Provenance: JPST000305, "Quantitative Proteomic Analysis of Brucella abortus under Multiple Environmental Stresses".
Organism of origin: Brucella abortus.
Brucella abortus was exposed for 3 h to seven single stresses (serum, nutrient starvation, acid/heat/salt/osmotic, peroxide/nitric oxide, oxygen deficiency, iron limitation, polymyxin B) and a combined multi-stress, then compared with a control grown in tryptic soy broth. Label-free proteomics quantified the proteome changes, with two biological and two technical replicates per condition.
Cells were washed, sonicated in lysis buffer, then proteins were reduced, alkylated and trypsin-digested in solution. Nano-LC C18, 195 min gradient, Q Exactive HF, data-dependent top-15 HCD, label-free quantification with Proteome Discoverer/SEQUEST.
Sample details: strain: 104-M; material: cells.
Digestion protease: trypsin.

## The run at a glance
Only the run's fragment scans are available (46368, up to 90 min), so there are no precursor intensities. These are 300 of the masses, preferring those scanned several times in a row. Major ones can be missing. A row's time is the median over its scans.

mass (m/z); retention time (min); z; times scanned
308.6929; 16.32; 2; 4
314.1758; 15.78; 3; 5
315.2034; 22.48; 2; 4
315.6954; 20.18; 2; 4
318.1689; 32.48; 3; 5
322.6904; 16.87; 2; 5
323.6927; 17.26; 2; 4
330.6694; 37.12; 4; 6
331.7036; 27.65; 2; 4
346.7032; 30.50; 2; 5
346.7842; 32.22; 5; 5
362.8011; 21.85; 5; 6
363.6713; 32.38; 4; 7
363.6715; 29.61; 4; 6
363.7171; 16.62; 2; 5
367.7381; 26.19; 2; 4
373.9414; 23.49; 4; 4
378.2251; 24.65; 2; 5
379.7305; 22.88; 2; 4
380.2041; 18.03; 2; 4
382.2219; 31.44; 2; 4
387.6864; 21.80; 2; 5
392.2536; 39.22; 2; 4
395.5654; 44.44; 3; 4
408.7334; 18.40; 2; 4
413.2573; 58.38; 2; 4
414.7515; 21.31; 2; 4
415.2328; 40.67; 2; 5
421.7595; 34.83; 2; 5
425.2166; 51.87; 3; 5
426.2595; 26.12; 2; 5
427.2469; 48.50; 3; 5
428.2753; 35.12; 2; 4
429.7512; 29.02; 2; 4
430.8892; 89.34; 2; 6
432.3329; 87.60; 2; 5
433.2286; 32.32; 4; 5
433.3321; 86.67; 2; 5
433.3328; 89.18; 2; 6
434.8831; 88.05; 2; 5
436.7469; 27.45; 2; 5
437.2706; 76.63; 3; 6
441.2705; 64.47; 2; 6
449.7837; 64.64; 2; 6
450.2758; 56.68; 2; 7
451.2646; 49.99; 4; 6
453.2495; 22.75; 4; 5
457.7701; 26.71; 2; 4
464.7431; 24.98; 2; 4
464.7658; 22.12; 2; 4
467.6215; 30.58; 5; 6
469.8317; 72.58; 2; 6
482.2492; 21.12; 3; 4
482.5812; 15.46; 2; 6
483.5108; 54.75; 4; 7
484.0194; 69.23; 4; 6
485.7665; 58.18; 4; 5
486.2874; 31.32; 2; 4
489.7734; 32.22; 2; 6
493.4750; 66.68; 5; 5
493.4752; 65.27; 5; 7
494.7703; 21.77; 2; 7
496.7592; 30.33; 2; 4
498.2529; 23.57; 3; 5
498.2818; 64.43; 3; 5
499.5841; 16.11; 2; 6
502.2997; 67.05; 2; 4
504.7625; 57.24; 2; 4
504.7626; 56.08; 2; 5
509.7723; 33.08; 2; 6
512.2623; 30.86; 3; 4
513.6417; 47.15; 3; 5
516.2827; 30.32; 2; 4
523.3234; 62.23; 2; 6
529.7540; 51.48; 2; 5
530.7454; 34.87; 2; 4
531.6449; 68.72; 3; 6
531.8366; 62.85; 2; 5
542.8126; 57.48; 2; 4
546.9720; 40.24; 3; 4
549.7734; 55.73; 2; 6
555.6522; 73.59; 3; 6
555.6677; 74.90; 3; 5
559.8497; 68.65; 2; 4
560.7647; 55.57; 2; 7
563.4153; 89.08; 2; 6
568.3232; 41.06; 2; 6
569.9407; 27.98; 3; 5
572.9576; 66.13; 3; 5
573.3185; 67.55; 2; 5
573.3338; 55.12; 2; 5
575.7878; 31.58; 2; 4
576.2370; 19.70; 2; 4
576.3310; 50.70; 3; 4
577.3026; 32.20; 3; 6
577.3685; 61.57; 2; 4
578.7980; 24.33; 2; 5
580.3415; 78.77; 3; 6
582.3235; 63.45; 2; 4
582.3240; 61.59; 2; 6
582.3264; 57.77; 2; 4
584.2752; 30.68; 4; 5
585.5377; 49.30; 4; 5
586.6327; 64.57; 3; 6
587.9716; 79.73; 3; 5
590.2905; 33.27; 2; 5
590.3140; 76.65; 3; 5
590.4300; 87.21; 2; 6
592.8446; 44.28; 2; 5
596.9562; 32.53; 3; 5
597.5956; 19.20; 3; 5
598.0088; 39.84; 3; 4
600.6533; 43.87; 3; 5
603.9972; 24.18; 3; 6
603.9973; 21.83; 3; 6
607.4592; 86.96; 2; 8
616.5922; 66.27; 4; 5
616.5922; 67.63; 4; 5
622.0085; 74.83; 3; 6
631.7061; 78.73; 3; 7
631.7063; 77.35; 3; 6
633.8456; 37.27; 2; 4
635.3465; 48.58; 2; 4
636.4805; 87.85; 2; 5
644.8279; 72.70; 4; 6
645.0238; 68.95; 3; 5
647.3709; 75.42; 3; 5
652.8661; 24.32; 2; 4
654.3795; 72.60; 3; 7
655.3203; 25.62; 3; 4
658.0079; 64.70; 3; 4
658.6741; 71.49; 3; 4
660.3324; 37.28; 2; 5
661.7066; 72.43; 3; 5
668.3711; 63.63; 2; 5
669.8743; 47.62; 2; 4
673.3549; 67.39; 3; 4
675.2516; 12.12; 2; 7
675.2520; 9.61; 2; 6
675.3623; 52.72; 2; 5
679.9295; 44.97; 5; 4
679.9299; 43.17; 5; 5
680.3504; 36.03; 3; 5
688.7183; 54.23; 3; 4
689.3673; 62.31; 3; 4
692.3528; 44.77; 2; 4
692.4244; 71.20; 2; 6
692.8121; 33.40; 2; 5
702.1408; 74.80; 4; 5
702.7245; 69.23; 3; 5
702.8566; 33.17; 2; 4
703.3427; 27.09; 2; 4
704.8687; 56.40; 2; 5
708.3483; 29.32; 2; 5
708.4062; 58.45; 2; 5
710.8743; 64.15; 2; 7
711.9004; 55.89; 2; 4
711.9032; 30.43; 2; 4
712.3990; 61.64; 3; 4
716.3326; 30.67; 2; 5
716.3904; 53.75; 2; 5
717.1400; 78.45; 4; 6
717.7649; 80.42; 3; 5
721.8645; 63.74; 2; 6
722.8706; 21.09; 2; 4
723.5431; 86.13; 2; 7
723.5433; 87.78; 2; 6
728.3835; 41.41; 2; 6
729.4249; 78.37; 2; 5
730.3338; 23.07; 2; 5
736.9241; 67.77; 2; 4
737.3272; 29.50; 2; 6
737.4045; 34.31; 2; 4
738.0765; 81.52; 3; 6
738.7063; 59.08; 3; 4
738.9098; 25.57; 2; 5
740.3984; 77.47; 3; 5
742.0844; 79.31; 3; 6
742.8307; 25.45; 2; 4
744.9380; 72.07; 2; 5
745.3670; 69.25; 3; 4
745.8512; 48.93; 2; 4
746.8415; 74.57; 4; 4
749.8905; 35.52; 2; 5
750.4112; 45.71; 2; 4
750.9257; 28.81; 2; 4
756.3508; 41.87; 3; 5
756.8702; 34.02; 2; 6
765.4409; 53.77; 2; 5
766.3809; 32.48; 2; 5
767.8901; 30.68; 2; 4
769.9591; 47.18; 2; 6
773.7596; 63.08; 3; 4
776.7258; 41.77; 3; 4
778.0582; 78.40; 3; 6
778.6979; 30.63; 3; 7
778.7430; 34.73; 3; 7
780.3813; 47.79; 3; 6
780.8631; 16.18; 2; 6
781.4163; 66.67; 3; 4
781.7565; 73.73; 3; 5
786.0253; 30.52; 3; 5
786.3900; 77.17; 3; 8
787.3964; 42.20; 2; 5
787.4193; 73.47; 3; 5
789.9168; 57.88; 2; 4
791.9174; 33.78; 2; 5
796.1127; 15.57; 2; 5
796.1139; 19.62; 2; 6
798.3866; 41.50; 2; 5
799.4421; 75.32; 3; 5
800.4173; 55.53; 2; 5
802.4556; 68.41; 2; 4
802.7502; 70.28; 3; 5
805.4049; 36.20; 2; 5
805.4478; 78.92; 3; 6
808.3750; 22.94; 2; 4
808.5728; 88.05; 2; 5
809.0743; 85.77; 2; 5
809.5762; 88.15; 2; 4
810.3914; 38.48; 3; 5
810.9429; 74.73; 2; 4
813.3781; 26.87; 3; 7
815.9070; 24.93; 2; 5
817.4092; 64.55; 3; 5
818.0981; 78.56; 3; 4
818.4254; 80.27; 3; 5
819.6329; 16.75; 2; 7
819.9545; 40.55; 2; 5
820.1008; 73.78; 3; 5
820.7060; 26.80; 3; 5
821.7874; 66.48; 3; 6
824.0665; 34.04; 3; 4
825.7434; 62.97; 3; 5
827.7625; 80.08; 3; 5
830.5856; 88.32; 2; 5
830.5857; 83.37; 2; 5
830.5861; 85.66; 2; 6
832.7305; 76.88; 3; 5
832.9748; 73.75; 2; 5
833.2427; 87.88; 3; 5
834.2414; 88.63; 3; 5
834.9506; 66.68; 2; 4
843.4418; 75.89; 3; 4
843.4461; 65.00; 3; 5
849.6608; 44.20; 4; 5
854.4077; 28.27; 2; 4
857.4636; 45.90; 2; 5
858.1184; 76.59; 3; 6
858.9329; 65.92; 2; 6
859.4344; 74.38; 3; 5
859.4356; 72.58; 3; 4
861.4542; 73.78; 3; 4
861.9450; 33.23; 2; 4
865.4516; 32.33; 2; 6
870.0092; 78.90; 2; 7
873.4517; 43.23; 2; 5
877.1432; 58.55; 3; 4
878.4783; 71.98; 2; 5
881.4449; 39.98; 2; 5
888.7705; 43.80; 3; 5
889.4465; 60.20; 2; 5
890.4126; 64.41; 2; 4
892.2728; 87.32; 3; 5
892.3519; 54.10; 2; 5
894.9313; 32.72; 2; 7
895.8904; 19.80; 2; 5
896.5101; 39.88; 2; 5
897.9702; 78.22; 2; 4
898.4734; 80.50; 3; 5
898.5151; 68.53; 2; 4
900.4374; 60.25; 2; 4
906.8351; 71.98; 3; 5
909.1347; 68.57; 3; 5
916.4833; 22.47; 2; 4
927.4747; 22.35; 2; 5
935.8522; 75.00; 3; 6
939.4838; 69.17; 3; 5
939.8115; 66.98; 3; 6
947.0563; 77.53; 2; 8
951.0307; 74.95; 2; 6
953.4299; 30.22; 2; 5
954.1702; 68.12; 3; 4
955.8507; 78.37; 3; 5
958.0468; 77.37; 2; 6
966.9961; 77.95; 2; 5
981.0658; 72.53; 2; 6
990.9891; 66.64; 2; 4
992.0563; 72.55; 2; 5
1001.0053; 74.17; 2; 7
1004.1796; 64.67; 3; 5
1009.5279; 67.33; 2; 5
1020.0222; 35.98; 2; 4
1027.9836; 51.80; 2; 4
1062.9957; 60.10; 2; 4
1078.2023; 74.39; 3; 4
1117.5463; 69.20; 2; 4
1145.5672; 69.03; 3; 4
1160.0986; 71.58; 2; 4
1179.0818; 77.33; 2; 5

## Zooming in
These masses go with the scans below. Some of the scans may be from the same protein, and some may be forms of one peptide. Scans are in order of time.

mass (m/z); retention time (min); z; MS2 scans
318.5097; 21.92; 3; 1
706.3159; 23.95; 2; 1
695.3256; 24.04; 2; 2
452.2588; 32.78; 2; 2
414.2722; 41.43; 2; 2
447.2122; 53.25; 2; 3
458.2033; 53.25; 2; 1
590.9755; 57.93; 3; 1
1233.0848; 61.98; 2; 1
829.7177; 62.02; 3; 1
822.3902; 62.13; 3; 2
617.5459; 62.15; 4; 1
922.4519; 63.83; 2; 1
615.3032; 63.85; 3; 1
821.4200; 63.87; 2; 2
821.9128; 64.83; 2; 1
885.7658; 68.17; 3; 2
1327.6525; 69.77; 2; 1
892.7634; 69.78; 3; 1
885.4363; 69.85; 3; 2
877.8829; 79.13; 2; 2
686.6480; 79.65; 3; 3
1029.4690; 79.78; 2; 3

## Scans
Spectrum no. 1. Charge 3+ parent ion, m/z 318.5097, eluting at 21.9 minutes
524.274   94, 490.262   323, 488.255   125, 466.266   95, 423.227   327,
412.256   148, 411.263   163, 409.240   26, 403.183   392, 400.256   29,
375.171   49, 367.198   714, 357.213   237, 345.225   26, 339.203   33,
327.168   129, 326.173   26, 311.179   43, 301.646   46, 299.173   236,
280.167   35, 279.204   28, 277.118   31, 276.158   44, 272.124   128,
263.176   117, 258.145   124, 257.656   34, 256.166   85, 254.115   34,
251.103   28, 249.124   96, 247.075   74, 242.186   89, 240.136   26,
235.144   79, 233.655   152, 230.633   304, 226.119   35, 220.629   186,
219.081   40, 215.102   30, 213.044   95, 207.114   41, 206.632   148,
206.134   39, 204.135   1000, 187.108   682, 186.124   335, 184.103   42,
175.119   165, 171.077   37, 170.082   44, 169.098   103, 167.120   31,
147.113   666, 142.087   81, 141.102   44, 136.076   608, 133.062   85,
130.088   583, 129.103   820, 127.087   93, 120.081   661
Matches: {"LKDMVYGK": 0.99}
Fragment matches: 147.11 [y1]; 204.14 [y2]; 367.20 [y3]; 184.10 [y3++]; 466.27 [y4]; 242.19 [b2]; 357.21 [b3]; 488.26 [b4]; 129.10 [y1-H2O]; 130.09 [y1-NH3]; 186.12 [y2-H2O]; 187.11 [y2-NH3]; 339.20 [b3-H2O]; 219.08 [internal DM-CO]; 247.08 [internal DM]; 375.17 [internal KDM]; 136.08 [imm Y]

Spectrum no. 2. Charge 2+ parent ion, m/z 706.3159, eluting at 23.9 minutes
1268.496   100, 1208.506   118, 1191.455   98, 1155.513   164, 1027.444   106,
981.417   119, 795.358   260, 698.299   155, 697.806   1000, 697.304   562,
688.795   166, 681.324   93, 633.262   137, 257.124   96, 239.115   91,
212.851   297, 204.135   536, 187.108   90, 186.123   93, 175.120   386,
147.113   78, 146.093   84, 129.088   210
Matches: {"QQQQWATAEDGK with a sodium ion in place of a proton (+21.982 Da) (unlocalised)": 0.40}
Fragment matches: 147.11 [y1]; 204.14 [y2]; 1027.44 [y9]; 1155.51 [y10]; 257.12 [b2]; 1208.51 [b10]; 186.12 [y2-H2O]; 187.11 [y2-NH3]; 239.12 [b2-H2O]; 681.32 [b5-H2O]; 1191.46 [b10-NH3]; 697.30 [parent-H2O++]; 697.81 [parent-NH3++]

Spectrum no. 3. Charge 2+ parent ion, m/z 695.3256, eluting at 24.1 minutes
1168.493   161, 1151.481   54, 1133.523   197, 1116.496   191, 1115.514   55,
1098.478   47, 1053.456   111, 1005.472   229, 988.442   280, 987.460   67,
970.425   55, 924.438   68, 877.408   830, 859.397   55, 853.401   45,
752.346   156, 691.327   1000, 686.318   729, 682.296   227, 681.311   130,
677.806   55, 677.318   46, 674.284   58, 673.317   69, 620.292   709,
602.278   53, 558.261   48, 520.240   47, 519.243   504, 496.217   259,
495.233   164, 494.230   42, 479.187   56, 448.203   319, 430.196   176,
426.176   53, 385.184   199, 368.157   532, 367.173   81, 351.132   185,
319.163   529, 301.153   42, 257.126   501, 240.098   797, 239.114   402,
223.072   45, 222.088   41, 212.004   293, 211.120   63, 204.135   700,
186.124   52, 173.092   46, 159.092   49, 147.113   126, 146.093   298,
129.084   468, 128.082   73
Matches: {"QQQQWATAEDGK": 0.99}
Fragment matches: 147.11 [y1]; 204.14 [y2]; 319.16 [y3]; 448.20 [y4]; 519.24 [y5]; 620.29 [y6]; 691.33 [y7]; 877.41 [y8]; 1005.47 [y9]; 1133.52 [y10]; 257.13 [b2]; 385.18 [b3]; 186.12 [y2-H2O]; 301.15 [y3-H2O]; 430.20 [y4-H2O]; 602.28 [y6-H2O]; 673.32 [y7-H2O]; 859.40 [y8-H2O]; 987.46 [y9-H2O]; 988.44 [y9-NH3]; 494.23 [y9-H2O++]; 1115.51 [y10-H2O]; 1116.50 [y10-NH3]; 558.26 [y10-H2O++]; 239.11 [b2-H2O]; 240.10 [b2-NH3]; 367.17 [b3-H2O]; 368.16 [b3-NH3]; 495.23 [b4-H2O]; 496.22 [b4-NH3]; 681.31 [b5-H2O]; 682.30 [b5-NH3]; 752.35 [b6-H2O]; 853.40 [b7-H2O]; 924.44 [b8-H2O]; 686.32 [parent-H2O++]; 173.09 [internal AT]; 159.09 [imm W]

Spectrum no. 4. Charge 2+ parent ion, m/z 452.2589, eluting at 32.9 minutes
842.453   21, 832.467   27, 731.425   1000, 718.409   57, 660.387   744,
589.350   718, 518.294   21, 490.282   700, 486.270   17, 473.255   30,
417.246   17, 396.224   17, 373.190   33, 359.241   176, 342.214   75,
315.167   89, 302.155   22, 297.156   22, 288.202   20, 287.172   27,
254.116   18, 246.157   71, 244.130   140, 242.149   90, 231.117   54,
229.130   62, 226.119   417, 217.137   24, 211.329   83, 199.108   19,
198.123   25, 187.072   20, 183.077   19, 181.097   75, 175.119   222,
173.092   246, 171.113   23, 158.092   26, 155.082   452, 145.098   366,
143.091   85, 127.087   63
Matches: {"ATAAVMLAR": 0.99}
Fragment matches: 175.12 [y1]; 246.16 [y2]; 359.24 [y3]; 490.28 [y4]; 589.35 [y5]; 660.39 [y6]; 731.43 [y7]; 832.47 [y8]; 173.09 [b2]; 244.13 [b3]; 315.17 [b4]; 158.09 [y1-NH3]; 229.13 [y2-NH3]; 342.21 [y3-NH3]; 473.26 [y4-NH3]; 155.08 [b2-H2O]; 226.12 [b3-H2O]; 297.16 [b4-H2O]; 396.22 [b5-H2O]; 145.10 [a2]; 287.17 [a4]; 171.11 [internal AV]; 231.12 [internal VM]; 242.15 [internal AAV]; 302.16 [internal AVM]; 373.19 [internal AAVM]

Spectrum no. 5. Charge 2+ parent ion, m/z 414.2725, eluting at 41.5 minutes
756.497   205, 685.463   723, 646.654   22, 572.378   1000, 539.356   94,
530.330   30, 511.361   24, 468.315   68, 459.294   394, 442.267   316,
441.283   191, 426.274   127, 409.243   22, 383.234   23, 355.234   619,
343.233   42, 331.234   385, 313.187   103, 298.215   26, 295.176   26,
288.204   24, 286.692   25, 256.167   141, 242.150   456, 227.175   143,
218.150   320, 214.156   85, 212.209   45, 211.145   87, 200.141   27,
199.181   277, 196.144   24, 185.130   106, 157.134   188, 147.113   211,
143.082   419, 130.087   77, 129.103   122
Matches: {"AALLQIAK": 0.99}
Fragment matches: 147.11 [y1]; 218.15 [y2]; 331.23 [y3]; 459.29 [y4]; 572.38 [y5]; 286.69 [y5++]; 685.46 [y6]; 343.23 [y6++]; 756.50 [y7]; 143.08 [b2]; 256.17 [b3]; 129.10 [y1-H2O]; 130.09 [y1-NH3]; 200.14 [y2-H2O]; 441.28 [y4-H2O]; 442.27 [y4-NH3]; 157.13 [internal AL-CO]; 185.13 [internal AL]; 199.18 [internal LL-CO]; 214.16 [internal LQ-CO]; 227.18 [internal LL]; 242.15 [internal LQ]; 298.22 [internal ALL]; 313.19 [internal QIA]; 355.23 [internal LLQ]; 426.27 [internal ALLQ]; 468.32 [internal LLQI]

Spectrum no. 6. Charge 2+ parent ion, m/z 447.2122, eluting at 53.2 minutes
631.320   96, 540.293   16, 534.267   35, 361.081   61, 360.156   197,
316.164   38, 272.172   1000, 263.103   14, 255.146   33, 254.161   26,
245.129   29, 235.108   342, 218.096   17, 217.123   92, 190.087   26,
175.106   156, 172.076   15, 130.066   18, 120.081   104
Matches: {"DFPFDPR": 0.95}
Fragment matches: 272.17 [y2]; 534.27 [y4]; 631.32 [y5]; 316.16 [y5++]; 263.10 [b2]; 360.16 [b3]; 254.16 [y2-H2O]; 255.15 [y2-NH3]; 235.11 [a2]; 245.13 [internal FP]; 120.08 [imm F]

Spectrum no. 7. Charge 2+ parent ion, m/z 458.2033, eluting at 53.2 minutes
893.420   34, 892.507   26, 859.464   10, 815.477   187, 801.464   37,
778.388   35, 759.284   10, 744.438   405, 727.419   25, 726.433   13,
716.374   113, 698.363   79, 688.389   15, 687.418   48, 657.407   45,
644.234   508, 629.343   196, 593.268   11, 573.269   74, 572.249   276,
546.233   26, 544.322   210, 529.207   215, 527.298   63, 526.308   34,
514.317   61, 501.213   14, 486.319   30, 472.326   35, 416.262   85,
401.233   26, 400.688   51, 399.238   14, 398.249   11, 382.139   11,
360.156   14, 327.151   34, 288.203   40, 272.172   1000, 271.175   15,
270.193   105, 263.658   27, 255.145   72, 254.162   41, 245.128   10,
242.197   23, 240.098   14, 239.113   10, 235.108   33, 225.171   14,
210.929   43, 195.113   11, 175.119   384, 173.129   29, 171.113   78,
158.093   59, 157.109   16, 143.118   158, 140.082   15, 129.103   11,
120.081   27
Matches: {"DFPFDPR and a sodium ion in place of a proton (+21.982 Da), position not fixed by the fragments": 0.90}
Fragment matches: 175.12 [y1]; 272.17 [y2]; 778.39 [y6]; 382.14 [b3]; 529.21 [b4]; 644.23 [b5]; 157.11 [y1-H2O]; 158.09 [y1-NH3]; 254.16 [y2-H2O]; 255.15 [y2-NH3]; 501.21 [a4]; 245.13 [internal FP]; 360.16 [internal PFD]; 120.08 [imm F]

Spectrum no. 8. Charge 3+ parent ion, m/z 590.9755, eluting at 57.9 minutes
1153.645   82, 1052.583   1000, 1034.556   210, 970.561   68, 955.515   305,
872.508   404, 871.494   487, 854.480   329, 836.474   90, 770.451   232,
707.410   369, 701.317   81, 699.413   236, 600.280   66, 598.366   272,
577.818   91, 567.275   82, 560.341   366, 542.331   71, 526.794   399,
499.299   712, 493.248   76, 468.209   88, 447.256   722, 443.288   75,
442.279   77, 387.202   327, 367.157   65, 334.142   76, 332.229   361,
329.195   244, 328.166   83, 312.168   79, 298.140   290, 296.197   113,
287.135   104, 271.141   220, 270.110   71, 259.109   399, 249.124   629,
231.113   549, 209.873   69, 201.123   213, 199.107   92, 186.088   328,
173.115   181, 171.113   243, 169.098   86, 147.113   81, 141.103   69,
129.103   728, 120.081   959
Matches: {"EFGVNATPTFFIN[+0.9840]GKK": 0.99}
Fragment matches: 147.11 [y1]; 332.23 [y3]; 447.26 [y4]; 560.34 [y5]; 707.41 [y6]; 854.48 [y7]; 955.52 [y8]; 1052.58 [y9]; 526.79 [y9++]; 334.14 [b3]; 129.10 [y1-H2O]; 1034.56 [y9-H2O]; 259.11 [b2-H2O]; 600.28 [b6-H2O]; 701.32 [b7-H2O]; 249.12 [a2]; 171.11 [internal TP-CO]; 186.09 [internal NA]; 199.11 [internal TP]; 271.14 [internal GVN]; 287.14 [internal NAT]; 493.25 [internal PTFF]; 120.08 [imm F]

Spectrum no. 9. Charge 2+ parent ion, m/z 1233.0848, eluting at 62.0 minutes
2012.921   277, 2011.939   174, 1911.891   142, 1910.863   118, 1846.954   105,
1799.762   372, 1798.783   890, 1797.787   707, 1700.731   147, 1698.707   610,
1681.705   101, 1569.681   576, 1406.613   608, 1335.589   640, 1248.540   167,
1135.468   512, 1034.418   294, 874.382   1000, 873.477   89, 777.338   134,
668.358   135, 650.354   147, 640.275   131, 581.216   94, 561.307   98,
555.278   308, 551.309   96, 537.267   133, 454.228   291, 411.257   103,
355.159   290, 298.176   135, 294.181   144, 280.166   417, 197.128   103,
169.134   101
Matches: {"ADAPVTIVEYASLTC[+57.0215]PHC[+57.0215]ADFK": 0.98}
Fragment matches: 294.18 [y2]; 640.28 [y5]; 777.34 [y6]; 874.38 [y7]; 1034.42 [y8]; 1135.47 [y9]; 1248.54 [y10]; 1335.59 [y11]; 1406.61 [y12]; 1569.68 [y13]; 1698.71 [y14]; 1797.79 [y15]; 1910.86 [y16]; 2011.94 [y17]; 355.16 [b4]; 454.23 [b5]; 555.28 [b6]; 668.36 [b7]; 1681.71 [y14-NH3]; 537.27 [b6-H2O]; 650.35 [b7-H2O]; 169.13 [internal PV-CO]; 197.13 [internal PV]; 280.17 [internal PVT-H2O]; 298.18 [internal PVT]; 411.26 [internal PVTI]; 581.22 [internal PHC[+57.0215]AD]; 1798.78 [y15 iso1]

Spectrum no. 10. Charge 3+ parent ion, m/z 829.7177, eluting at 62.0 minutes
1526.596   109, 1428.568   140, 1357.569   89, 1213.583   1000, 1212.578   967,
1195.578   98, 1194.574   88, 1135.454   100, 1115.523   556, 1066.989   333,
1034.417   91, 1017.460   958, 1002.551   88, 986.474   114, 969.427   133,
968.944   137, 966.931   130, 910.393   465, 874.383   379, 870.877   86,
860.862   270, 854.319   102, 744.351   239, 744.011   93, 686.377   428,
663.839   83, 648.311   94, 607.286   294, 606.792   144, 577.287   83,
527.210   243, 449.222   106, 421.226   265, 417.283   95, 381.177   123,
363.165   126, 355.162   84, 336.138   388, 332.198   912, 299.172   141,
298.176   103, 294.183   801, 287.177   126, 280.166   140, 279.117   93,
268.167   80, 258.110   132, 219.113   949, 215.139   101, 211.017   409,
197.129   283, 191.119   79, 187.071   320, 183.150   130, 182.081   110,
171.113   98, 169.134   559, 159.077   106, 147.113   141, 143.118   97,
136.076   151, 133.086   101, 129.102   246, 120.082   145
Against scan 9, the neutral mass is about 21.98 Da heavier. Recurring here: that scan's b4, y2, y7, y8 and y9.
Matches: {"ADAPVTIVEYASLTC[+57.0215]PHC[+57.0215]ADFK, carrying a sodium ion in place of a proton (+21.982 Da) at an undetermined site": 0.90}
Fragment matches: 147.11 [y1]; 294.18 [y2]; 874.38 [y7]; 1034.42 [y8]; 1135.45 [y9]; 860.86 [y14++]; 910.39 [y15++]; 966.93 [y16++]; 1017.46 [y17++]; 1066.99 [y18++]; 1115.52 [y19++]; 744.01 [y19+++]; 187.07 [b2]; 258.11 [b3]; 355.16 [b4]; 129.10 [y1-H2O]; 159.08 [a2]; 268.17 [internal APV]; 280.17 [internal PVT-H2O]; 298.18 [internal PVT]; 120.08 [imm F]; 136.08 [imm Y]; 744.35 [y19+++ iso1]

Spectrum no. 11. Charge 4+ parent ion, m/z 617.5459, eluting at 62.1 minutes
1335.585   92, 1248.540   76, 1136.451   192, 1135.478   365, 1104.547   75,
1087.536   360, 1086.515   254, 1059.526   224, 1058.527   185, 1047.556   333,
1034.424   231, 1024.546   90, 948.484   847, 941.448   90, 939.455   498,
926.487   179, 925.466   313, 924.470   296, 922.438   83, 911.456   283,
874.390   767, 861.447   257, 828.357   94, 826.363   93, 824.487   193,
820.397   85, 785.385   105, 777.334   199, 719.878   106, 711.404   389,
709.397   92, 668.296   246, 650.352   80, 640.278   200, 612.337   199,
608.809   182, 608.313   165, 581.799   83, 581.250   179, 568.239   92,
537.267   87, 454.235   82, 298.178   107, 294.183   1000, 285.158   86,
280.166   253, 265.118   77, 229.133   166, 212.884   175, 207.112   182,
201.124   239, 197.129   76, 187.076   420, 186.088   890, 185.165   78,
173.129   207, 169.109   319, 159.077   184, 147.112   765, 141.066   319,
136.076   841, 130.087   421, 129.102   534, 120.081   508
Matches: {"ADAPVTIVEYASLTC[+57.0215]PHC[+57.0215]ADFK isolated at M+2": 0.99}
Fragment matches: 147.11 [y1]; 294.18 [y2]; 640.28 [y5]; 777.33 [y6]; 874.39 [y7]; 1034.42 [y8]; 1135.48 [y9]; 568.24 [y9++]; 1248.54 [y10]; 1335.59 [y11]; 668.30 [y11++]; 1104.55 [y19++]; 454.24 [b5]; 1059.53 [b10]; 129.10 [y1-H2O]; 130.09 [y1-NH3]; 537.27 [b6-H2O]; 650.35 [b7-H2O]; 159.08 [a2]; 280.17 [internal PVT-H2O]; 298.18 [internal PVT]; 120.08 [imm F]; 136.08 [imm Y]

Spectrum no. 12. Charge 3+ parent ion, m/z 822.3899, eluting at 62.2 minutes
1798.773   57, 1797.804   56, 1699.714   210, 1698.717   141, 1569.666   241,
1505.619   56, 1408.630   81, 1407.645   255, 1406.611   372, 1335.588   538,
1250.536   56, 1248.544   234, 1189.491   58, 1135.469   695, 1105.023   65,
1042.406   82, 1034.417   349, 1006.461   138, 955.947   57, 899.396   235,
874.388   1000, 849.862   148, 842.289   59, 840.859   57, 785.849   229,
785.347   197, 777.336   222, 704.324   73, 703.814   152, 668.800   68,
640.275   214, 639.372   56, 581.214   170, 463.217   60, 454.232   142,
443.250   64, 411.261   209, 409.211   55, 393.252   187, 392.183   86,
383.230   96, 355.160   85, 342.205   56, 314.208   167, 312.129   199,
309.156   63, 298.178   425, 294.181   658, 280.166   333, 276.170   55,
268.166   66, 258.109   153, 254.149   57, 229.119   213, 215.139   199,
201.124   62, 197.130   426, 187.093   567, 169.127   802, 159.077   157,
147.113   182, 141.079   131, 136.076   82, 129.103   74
Same neutral mass as scan 9, at another charge and at about the same time. Recurring here: that scan's y8, y9, y10, y11, y12, y13, y14 and y15.
Matches: {"ADAPVTIVEYASLTC[+57.0215]PHC[+57.0215]ADFK": 0.99}
Fragment matches: 147.11 [y1]; 294.18 [y2]; 409.21 [y3]; 640.28 [y5]; 777.34 [y6]; 874.39 [y7]; 1034.42 [y8]; 1135.47 [y9]; 1248.54 [y10]; 1335.59 [y11]; 1406.61 [y12]; 703.81 [y12++]; 1569.67 [y13]; 785.35 [y13++]; 1698.72 [y14]; 849.86 [y14++]; 1797.80 [y15]; 899.40 [y15++]; 955.95 [y16++]; 1006.46 [y17++]; 258.11 [b3]; 355.16 [b4]; 454.23 [b5]; 129.10 [y1-H2O]; 276.17 [y2-H2O]; 392.18 [y3-NH3]; 463.22 [y4-NH3]; 312.13 [y5-NH3++]; 840.86 [y14-H2O++]; 159.08 [a2]; 197.13 [internal PV]; 201.12 [internal VT]; 215.14 [internal TI]; 229.12 [internal VE]; 268.17 [internal APV]; 280.17 [internal PVT-H2O]; 298.18 [internal PVT]; 314.21 [internal VTI]; 342.21 [internal IVE]; 411.26 [internal PVTI]; 443.25 [internal TIVE]; 581.21 [internal PHC[+57.0215]AD]; 639.37 [internal PVTIVE]; 136.08 [imm Y]; 785.85 [y13++ iso1]; 1699.71 [y14 iso1]

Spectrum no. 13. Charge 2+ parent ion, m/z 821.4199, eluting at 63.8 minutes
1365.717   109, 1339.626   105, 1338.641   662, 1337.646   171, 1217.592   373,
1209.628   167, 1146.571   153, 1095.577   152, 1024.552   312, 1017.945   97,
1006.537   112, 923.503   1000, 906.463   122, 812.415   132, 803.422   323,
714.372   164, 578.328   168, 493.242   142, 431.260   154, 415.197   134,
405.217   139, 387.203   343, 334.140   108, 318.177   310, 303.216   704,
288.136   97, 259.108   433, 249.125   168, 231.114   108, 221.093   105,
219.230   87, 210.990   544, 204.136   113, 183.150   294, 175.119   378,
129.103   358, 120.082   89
Compared with scan 8, the neutral mass is about 129.08 Da lighter. Recurring here: scan 8's b3. Moved by the same mass: scan 8's y4 to 318.18 (y3 here), y5 to 431.26 (y4 here), y6 to 578.33 (y5 here), y9 to 923.50 (y8 here).
Matches: {"EFGVNATPTFFINGK": 0.99}
Fragment matches: 204.14 [y2]; 318.18 [y3]; 431.26 [y4]; 578.33 [y5]; 923.50 [y8]; 1024.55 [y9]; 1095.58 [y10]; 1209.63 [y11]; 1365.72 [y13]; 334.14 [b3]; 129.10 [y1-H2O]; 405.22 [y7-NH3++]; 906.46 [y8-NH3]; 1006.54 [y9-H2O]; 259.11 [b2-H2O]; 415.20 [b4-H2O]; 249.13 [a2]; 812.42 [parent-H2O++]; 493.24 [internal PTFF]; 120.08 [imm F]

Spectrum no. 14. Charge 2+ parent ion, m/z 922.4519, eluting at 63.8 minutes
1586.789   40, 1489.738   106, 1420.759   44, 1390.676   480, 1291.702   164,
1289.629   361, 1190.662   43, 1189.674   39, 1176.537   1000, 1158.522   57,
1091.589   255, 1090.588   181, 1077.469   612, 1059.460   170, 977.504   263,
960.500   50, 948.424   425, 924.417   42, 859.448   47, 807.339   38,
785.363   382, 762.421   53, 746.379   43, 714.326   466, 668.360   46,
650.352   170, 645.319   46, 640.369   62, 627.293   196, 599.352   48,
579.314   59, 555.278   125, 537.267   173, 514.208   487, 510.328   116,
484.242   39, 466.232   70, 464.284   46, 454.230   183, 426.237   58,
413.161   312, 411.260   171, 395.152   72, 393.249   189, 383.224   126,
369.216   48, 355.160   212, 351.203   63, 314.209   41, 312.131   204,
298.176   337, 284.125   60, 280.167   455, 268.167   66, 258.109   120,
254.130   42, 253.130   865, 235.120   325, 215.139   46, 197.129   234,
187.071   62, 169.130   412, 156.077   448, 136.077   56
Compared with scan 12, this peptide measures about 621.26 Da lighter. Shared peaks include that scan's b3, b4 and b5. Moved by the same mass: that scan's y6 to 156.08 (y1 here), y7 to 253.13 (y2 here), y8 to 413.16 (y3 here), y9 to 514.21 (y4 here), y10 to 627.29 (y5 here).
Matches: {"ADAPVTIVEYASLTC[+57.0215]PH": 0.99}
Fragment matches: 156.08 [y1]; 253.13 [y2]; 413.16 [y3]; 514.21 [y4]; 627.29 [y5]; 714.33 [y6]; 785.36 [y7]; 948.42 [y8]; 1077.47 [y9]; 1176.54 [y10]; 1289.63 [y11]; 645.32 [y11++]; 1390.68 [y12]; 1489.74 [y13]; 1586.79 [y14]; 187.07 [b2]; 258.11 [b3]; 355.16 [b4]; 454.23 [b5]; 555.28 [b6]; 668.36 [b7]; 235.12 [y2-H2O]; 395.15 [y3-H2O]; 1059.46 [y9-H2O]; 1158.52 [y10-H2O]; 537.27 [b6-H2O]; 650.35 [b7-H2O]; 426.24 [a5]; 640.37 [a7]; 197.13 [internal PV]; 215.14 [internal TI]; 268.17 [internal APV]; 280.17 [internal PVT-H2O]; 284.13 [internal DAP]; 298.18 [internal PVT]; 314.21 [internal VTI]; 369.22 [internal APVT]; 411.26 [internal PVTI]; 510.33 [internal PVTIV]; 136.08 [imm Y]

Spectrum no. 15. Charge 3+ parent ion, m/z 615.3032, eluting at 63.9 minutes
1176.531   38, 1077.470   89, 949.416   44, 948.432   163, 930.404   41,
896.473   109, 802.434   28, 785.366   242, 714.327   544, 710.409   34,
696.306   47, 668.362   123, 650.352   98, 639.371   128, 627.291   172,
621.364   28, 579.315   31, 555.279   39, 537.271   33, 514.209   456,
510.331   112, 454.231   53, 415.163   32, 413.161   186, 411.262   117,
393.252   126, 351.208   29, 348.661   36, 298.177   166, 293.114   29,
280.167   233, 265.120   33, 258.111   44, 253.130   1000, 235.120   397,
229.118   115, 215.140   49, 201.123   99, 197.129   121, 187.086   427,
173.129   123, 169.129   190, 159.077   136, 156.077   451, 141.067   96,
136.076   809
The same neutral mass as scan 14, in a different charge state and at about the same time. Recurring here: that scan's y3, y4, y5, y6, y7, y8, y9 and y10.
Matches: {"ADAPVTIVEYASLTC[+57.0215]PH": 0.99}
Fragment matches: 156.08 [y1]; 253.13 [y2]; 413.16 [y3]; 514.21 [y4]; 627.29 [y5]; 714.33 [y6]; 785.37 [y7]; 948.43 [y8]; 1077.47 [y9]; 1176.53 [y10]; 258.11 [b3]; 454.23 [b5]; 555.28 [b6]; 668.36 [b7]; 896.47 [b9]; 235.12 [y2-H2O]; 348.66 [y6-H2O++]; 537.27 [b6-H2O]; 650.35 [b7-H2O]; 159.08 [a2]; 173.13 [internal VT-CO]; 197.13 [internal PV]; 201.12 [internal VT]; 215.14 [internal TI]; 229.12 [internal VE]; 265.12 [internal EY-CO]; 280.17 [internal PVT-H2O]; 293.11 [internal EY]; 298.18 [internal PVT]; 411.26 [internal PVTI]; 510.33 [internal PVTIV]; 639.37 [internal PVTIVE]; 136.08 [imm Y]

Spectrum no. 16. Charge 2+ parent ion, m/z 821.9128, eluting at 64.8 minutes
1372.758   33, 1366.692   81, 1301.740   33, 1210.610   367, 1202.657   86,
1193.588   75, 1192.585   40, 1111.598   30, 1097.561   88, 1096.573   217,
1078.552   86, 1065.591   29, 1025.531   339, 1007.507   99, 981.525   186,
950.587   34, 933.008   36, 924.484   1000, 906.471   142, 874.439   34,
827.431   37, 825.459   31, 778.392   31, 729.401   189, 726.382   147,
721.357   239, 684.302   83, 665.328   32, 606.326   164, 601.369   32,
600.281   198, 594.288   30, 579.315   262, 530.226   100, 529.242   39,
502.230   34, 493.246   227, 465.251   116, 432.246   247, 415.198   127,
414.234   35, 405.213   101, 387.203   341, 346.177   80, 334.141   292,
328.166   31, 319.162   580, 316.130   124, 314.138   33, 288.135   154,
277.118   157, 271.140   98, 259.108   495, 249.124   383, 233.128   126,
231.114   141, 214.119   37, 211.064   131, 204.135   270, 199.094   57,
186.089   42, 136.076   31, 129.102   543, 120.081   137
Relative to scan 13, this peptide measures about 0.99 Da heavier. Recurring here: that scan's b3 and y2. Moved by the same mass: that scan's y3 to 319.16, y4 to 432.25, y5 to 579.32, y8 to 924.48, y9 to 1025.53.
Matches: {"EFGVNATPTFFIN[+0.9840]GK": 0.99}
Fragment matches: 204.14 [y2]; 319.16 [y3]; 432.25 [y4]; 579.32 [y5]; 726.38 [y6]; 827.43 [y7]; 924.48 [y8]; 1025.53 [y9]; 1096.57 [y10]; 1210.61 [y11]; 1366.69 [y13]; 277.12 [b2]; 334.14 [b3]; 129.10 [y1-H2O]; 414.23 [y4-H2O]; 405.21 [y7-H2O++]; 906.47 [y8-H2O]; 1078.55 [y10-H2O]; 1193.59 [y11-NH3]; 259.11 [b2-H2O]; 316.13 [b3-H2O]; 415.20 [b4-H2O]; 529.24 [b5-H2O]; 530.23 [b5-NH3]; 600.28 [b6-H2O]; 249.12 [a2]; 186.09 [internal NA]; 214.12 [internal VN]; 271.14 [internal GVN]; 328.17 [internal PTF-H2O]; 346.18 [internal PTF]; 493.25 [internal PTFF]; 606.33 [internal PTFFI]; 721.36 [internal PTFFIN[+0.9840]]; 120.08 [imm F]

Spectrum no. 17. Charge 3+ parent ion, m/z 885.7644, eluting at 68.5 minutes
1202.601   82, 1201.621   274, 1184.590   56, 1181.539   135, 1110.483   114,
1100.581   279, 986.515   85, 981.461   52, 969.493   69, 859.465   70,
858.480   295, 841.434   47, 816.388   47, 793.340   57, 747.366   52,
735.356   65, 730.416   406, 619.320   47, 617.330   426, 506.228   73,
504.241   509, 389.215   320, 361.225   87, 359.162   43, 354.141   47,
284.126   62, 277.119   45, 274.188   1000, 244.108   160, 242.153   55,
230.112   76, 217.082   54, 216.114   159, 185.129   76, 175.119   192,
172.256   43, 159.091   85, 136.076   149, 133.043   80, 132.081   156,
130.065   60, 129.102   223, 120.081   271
Matches: {"LAGFTQESFEAC[+57.0215]LTNQQLLN[+0.9840]DVR": 0.98}
Fragment matches: 175.12 [y1]; 274.19 [y2]; 504.24 [y4]; 617.33 [y5]; 730.42 [y6]; 858.48 [y7]; 986.52 [y8]; 1100.58 [y9]; 1201.62 [y10]; 185.13 [b2]; 242.15 [b3]; 389.22 [b4]; 747.37 [b7]; 981.46 [b9]; 1181.54 [b11]; 244.11 [y4-NH3++]; 841.43 [y7-NH3]; 969.49 [y8-NH3]; 1184.59 [y10-NH3]; 816.39 [b8-H2O]; 361.23 [a4]; 217.08 [internal ES]; 230.11 [internal TQ]; 277.12 [internal FE]; 506.23 [internal FTQE]; 120.08 [imm F]; 133.04 [imm C(cam)]

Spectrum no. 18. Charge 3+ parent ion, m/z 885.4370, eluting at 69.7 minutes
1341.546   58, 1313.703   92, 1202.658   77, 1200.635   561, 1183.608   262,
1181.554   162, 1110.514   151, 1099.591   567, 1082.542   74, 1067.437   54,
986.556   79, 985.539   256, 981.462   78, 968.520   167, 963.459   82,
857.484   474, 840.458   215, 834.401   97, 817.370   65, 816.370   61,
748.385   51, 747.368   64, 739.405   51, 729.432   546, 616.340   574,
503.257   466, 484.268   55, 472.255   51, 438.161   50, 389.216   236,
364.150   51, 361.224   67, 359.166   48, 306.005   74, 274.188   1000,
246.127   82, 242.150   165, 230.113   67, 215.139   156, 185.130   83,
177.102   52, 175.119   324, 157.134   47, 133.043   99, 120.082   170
Relative to scan 17, the neutral mass is about 0.98 Da lighter. Recurring here: scan 17's b2, b3, b4, b7, b9, b11, y1 and y2. Moved by the same mass: that scan's y4 to 503.26, y5 to 616.34, y6 to 729.43, y7 to 857.48, y8 to 985.54.
Matches: {"LAGFTQESFEAC[+57.0215]LTNQQLLNDVR": 0.99}
Fragment matches: 175.12 [y1]; 274.19 [y2]; 503.26 [y4]; 616.34 [y5]; 729.43 [y6]; 857.48 [y7]; 985.54 [y8]; 1099.59 [y9]; 1200.64 [y10]; 1313.70 [y11]; 185.13 [b2]; 242.15 [b3]; 389.22 [b4]; 747.37 [b7]; 834.40 [b8]; 981.46 [b9]; 1110.51 [b10]; 1181.55 [b11]; 840.46 [y7-NH3]; 968.52 [y8-NH3]; 484.27 [y8-H2O++]; 1183.61 [y10-NH3]; 472.26 [b5-H2O]; 817.37 [b8-NH3]; 963.46 [b9-H2O]; 157.13 [a2]; 361.22 [a4]; 215.14 [internal LT]; 230.11 [internal TQ]; 364.15 [internal ESF]; 120.08 [imm F]; 133.04 [imm C(cam)]

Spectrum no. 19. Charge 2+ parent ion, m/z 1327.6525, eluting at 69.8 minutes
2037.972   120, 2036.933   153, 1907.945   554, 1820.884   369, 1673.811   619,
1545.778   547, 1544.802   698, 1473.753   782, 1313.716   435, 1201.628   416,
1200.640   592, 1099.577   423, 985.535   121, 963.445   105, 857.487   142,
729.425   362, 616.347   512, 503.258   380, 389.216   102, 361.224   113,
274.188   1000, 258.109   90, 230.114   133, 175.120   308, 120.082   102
The same neutral mass as scan 18, in a different charge state and at about the same time. Recurring here: scan 18's y4, y5, y6, y7, y8, y9, y10 and y11.
Matches: {"LAGFTQESFEAC[+57.0215]LTNQQLLNDVR": 0.99}
Fragment matches: 175.12 [y1]; 274.19 [y2]; 503.26 [y4]; 616.35 [y5]; 729.43 [y6]; 857.49 [y7]; 985.54 [y8]; 1099.58 [y9]; 1200.64 [y10]; 1313.72 [y11]; 1473.75 [y12]; 1544.80 [y13]; 1673.81 [y14]; 1820.88 [y15]; 1907.95 [y16]; 2036.93 [y17]; 389.22 [b4]; 963.45 [b9-H2O]; 361.22 [a4]; 230.11 [internal TQ]; 258.11 [internal QE]; 120.08 [imm F]

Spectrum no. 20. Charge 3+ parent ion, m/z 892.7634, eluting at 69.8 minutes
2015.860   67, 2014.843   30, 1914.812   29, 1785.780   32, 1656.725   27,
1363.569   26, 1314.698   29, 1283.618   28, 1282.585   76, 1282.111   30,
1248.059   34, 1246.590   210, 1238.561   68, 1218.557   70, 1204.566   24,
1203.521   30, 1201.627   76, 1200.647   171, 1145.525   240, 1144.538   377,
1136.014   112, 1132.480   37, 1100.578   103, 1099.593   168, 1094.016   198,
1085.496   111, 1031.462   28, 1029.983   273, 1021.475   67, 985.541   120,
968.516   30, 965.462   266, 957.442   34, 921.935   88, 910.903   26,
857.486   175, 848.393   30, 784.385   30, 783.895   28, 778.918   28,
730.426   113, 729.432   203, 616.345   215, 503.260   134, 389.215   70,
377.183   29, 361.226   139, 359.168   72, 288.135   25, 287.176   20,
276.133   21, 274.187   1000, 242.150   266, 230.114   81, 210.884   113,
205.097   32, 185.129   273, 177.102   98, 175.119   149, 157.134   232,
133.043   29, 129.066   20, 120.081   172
Relative to scan 19, this peptide measures about 21.98 Da heavier. Recurring here: that scan's y2, y4, y5, y6, y7, y8, y9 and y10.
Matches: {"LAGFTQESFEAC[+57.0215]LTNQQLLNDVR plus a sodium ion in place of a proton (+21.982 Da), site not determined": 0.90}
Fragment matches: 175.12 [y1]; 274.19 [y2]; 503.26 [y4]; 616.35 [y5]; 729.43 [y6]; 857.49 [y7]; 985.54 [y8]; 1099.59 [y9]; 1200.65 [y10]; 848.39 [y14++]; 921.94 [y15++]; 965.46 [y16++]; 1029.98 [y17++]; 1094.02 [y18++]; 1144.54 [y19++]; 1246.59 [y21++]; 1282.11 [y22++]; 185.13 [b2]; 242.15 [b3]; 389.22 [b4]; 1132.48 [b10]; 1203.52 [b11]; 1363.57 [b12]; 968.52 [y8-NH3]; 1021.48 [y17-NH3++]; 1085.50 [y18-NH3++]; 1136.01 [y19-NH3++]; 157.13 [a2]; 361.23 [a4]; 129.07 [internal AG]; 177.10 [internal GF-CO]; 205.10 [internal GF]; 230.11 [internal TQ]; 276.13 [internal AGF]; 377.18 [internal FTQ]; 120.08 [imm F]; 133.04 [imm C(cam)]

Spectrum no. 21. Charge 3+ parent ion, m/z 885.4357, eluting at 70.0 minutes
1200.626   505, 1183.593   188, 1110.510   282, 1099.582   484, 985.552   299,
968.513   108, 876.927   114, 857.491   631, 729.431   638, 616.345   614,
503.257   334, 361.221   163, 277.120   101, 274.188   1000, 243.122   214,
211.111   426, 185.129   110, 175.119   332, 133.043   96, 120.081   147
Same precursor as scan 18 and at about the same time. Recurring here: scan 18's y2, y4, y5, y6, y7, y8, y9 and y10.
Matches: {"LAGFTQESFEAC[+57.0215]LTNQQLLNDVR": 0.99}
Fragment matches: 175.12 [y1]; 274.19 [y2]; 503.26 [y4]; 616.35 [y5]; 729.43 [y6]; 857.49 [y7]; 985.55 [y8]; 1099.58 [y9]; 1200.63 [y10]; 185.13 [b2]; 1110.51 [b10]; 968.51 [y8-NH3]; 1183.59 [y10-NH3]; 277.12 [internal FE]; 120.08 [imm F]; 133.04 [imm C(cam)]

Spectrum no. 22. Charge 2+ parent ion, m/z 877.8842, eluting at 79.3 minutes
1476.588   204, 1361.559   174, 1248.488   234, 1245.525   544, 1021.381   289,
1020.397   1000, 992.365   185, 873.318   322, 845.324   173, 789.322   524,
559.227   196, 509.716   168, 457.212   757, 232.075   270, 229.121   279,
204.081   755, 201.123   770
Matches: {"C[+57.0215]APEDHYFPMIDLF": 0.99}
Fragment matches: 232.08 [b2]; 873.32 [b7]; 1020.40 [b8]; 559.23 [b9++]; 1248.49 [b10]; 1361.56 [b11]; 1476.59 [b12]; 204.08 [a2]; 845.32 [a7]; 201.12 [internal ID-CO]; 229.12 [internal ID]; 457.21 [internal PMID]; 789.32 [internal PEDHYF]

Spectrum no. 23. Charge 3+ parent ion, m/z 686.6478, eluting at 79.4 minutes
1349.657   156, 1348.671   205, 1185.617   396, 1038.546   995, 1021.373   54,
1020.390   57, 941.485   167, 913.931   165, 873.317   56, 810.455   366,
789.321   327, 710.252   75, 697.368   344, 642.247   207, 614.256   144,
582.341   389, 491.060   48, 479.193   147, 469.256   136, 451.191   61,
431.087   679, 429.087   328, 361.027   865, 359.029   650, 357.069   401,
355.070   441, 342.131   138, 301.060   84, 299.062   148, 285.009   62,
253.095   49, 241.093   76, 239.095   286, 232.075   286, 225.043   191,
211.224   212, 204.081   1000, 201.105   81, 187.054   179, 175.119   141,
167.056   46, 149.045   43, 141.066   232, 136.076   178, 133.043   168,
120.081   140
Against scan 22, the neutral mass is about 303.17 Da heavier. Shared peaks include scan 22's b2, b7 and b8.
Matches: {"C[+57.0215]APEDHYFPMIDLFFR": 0.99}
Fragment matches: 175.12 [y1]; 469.26 [y3]; 582.34 [y4]; 697.37 [y5]; 810.46 [y6]; 941.49 [y7]; 1038.55 [y8]; 1185.62 [y9]; 1348.67 [y10]; 913.93 [y14++]; 232.08 [b2]; 710.25 [b6]; 873.32 [b7]; 1020.39 [b8]; 133.04 [a1]; 204.08 [a2]; 253.10 [internal DH]; 342.13 [internal PED]; 479.19 [internal PEDH]; 789.32 [internal PEDHYF]; 120.08 [imm F]; 136.08 [imm Y]

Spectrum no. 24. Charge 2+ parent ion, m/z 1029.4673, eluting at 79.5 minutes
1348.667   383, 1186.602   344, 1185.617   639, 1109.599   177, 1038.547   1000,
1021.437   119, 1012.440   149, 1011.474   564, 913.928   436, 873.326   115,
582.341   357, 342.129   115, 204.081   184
The same neutral mass as scan 23, in a different charge state and at about the same time. The peaks in common include that scan's b7, y4, y8, y9, y10 and y14++.
Matches: {"C[+57.0215]APEDHYFPMIDLFFR": 0.90}
Fragment matches: 582.34 [y4]; 1038.55 [y8]; 1185.62 [y9]; 1348.67 [y10]; 913.93 [y14++]; 873.33 [b7]; 204.08 [a2]; 342.13 [internal PED]

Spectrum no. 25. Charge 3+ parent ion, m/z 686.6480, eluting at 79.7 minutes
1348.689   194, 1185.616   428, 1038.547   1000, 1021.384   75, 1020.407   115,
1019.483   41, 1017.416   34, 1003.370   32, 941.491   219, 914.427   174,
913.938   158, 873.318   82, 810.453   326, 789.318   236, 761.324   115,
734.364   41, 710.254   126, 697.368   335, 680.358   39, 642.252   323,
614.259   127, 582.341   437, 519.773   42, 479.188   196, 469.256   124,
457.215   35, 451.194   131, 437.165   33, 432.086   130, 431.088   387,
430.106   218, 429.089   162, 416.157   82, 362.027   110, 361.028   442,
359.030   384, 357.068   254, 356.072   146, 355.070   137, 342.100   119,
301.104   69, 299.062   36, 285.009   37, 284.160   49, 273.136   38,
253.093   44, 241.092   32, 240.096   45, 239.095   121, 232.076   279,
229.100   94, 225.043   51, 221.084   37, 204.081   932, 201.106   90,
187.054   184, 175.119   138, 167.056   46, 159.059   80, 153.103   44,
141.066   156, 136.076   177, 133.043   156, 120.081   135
Same precursor as scan 23 and at about the same time. Recurring here: scan 23's y4, y5, y6, y7, y8, y9, y10 and y14++.
Matches: {"C[+57.0215]APEDHYFPMIDLFFR": 0.99}
Fragment matches: 175.12 [y1]; 469.26 [y3]; 582.34 [y4]; 697.37 [y5]; 810.45 [y6]; 941.49 [y7]; 1038.55 [y8]; 519.77 [y8++]; 1185.62 [y9]; 1348.69 [y10]; 913.94 [y14++]; 232.08 [b2]; 710.25 [b6]; 873.32 [b7]; 437.17 [b7++]; 734.36 [y11-H2O++]; 133.04 [a1]; 204.08 [a2]; 201.11 [internal PM-CO]; 229.10 [internal PM]; 253.09 [internal DH]; 416.16 [internal DHY]; 457.22 [internal PMID]; 479.19 [internal PEDH]; 642.25 [internal PEDHY]; 789.32 [internal PEDHYF]; 120.08 [imm F]; 136.08 [imm Y]

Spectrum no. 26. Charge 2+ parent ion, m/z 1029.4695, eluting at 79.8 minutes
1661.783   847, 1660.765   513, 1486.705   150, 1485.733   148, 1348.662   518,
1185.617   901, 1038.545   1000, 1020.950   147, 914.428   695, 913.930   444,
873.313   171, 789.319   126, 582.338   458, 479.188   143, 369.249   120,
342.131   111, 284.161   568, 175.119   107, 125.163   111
The same neutral mass as scan 25, in a different charge state and at about the same time. The peaks in common include scan 25's b7, y1, y4, y8, y9, y10 and y14++.
Matches: {"C[+57.0215]APEDHYFPMIDLFFR": 0.90}
Fragment matches: 175.12 [y1]; 582.34 [y4]; 1038.55 [y8]; 1185.62 [y9]; 1348.66 [y10]; 1485.73 [y11]; 913.93 [y14++]; 873.31 [b7]; 1020.95 [parent-NH3++]; 342.13 [internal PED]; 479.19 [internal PEDH]; 789.32 [internal PEDHYF]; 914.43 [y14++ iso1]

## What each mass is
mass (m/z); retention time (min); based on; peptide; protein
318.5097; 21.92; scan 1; LKDMVYGK; Twin-arginine translocation signal domain protein (Q57EM5)
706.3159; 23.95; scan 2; QQQQWATAEDGK, carrying a sodium ion in place of a proton (+21.982 Da) at an undetermined site (only a guess); Twin-arginine translocation signal domain protein (Q57EM5), if the peptide is right
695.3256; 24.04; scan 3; QQQQWATAEDGK; Twin-arginine translocation signal domain protein (Q57EM5)
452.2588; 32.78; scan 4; ATAAVMLAR; Twin-arginine translocation signal domain protein (Q57EM5)
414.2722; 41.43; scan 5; AALLQIAK; Twin-arginine translocation signal domain protein (Q57EM5)
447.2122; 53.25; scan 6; DFPFDPR; Twin-arginine translocation signal domain protein (Q57EM5)
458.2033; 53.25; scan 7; DFPFDPR with a sodium ion in place of a proton (+21.982 Da) (unlocalised); Twin-arginine translocation signal domain protein (Q57EM5)
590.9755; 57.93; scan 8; EFGVNATPTFFIN[+0.9840]GKK; Twin-arginine translocation signal domain protein (Q57EM5)
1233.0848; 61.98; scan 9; ADAPVTIVEYASLTC[+57.0215]PHC[+57.0215]ADFK; Twin-arginine translocation signal domain protein (Q57EM5)
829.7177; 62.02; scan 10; ADAPVTIVEYASLTC[+57.0215]PHC[+57.0215]ADFK plus a sodium ion in place of a proton (+21.982 Da), site not determined; Twin-arginine translocation signal domain protein (Q57EM5)
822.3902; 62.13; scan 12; ADAPVTIVEYASLTC[+57.0215]PHC[+57.0215]ADFK; Twin-arginine translocation signal domain protein (Q57EM5)
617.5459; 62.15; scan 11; ADAPVTIVEYASLTC[+57.0215]PHC[+57.0215]ADFK isolated at M+2; Twin-arginine translocation signal domain protein (Q57EM5)
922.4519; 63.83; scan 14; ADAPVTIVEYASLTC[+57.0215]PH; Twin-arginine translocation signal domain protein (Q57EM5)
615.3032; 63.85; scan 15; ADAPVTIVEYASLTC[+57.0215]PH; Twin-arginine translocation signal domain protein (Q57EM5)
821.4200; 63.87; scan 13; EFGVNATPTFFINGK; Twin-arginine translocation signal domain protein (Q57EM5)
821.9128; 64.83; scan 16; EFGVNATPTFFIN[+0.9840]GK; Twin-arginine translocation signal domain protein (Q57EM5)
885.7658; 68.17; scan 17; LAGFTQESFEAC[+57.0215]LTNQQLLN[+0.9840]DVR; Twin-arginine translocation signal domain protein (Q57EM5)
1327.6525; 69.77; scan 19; LAGFTQESFEAC[+57.0215]LTNQQLLNDVR; Twin-arginine translocation signal domain protein (Q57EM5)
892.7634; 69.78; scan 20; LAGFTQESFEAC[+57.0215]LTNQQLLNDVR with a sodium ion in place of a proton (+21.982 Da) (unlocalised); Twin-arginine translocation signal domain protein (Q57EM5)
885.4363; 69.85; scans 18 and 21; LAGFTQESFEAC[+57.0215]LTNQQLLNDVR; Twin-arginine translocation signal domain protein (Q57EM5)
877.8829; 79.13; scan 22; C[+57.0215]APEDHYFPMIDLF; Twin-arginine translocation signal domain protein (Q57EM5)
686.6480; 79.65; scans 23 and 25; C[+57.0215]APEDHYFPMIDLFFR; Twin-arginine translocation signal domain protein (Q57EM5)
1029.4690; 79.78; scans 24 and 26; C[+57.0215]APEDHYFPMIDLFFR; Twin-arginine translocation signal domain protein (Q57EM5)

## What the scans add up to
- Scans 1, 3, 4, 5, 6, 7, 8, 9, 10, 11, 12, 13, 14, 15, 16, 17, 18, 19, 20, 21, 22, 23, 24, 25 and 26: 12 peptides of Twin-arginine translocation signal domain protein (BruAb1_0518, Q57EM5). These scans cover residues 49-78, 101-175 and 184-199 of its 217 residues. Scan 2 may belong here too.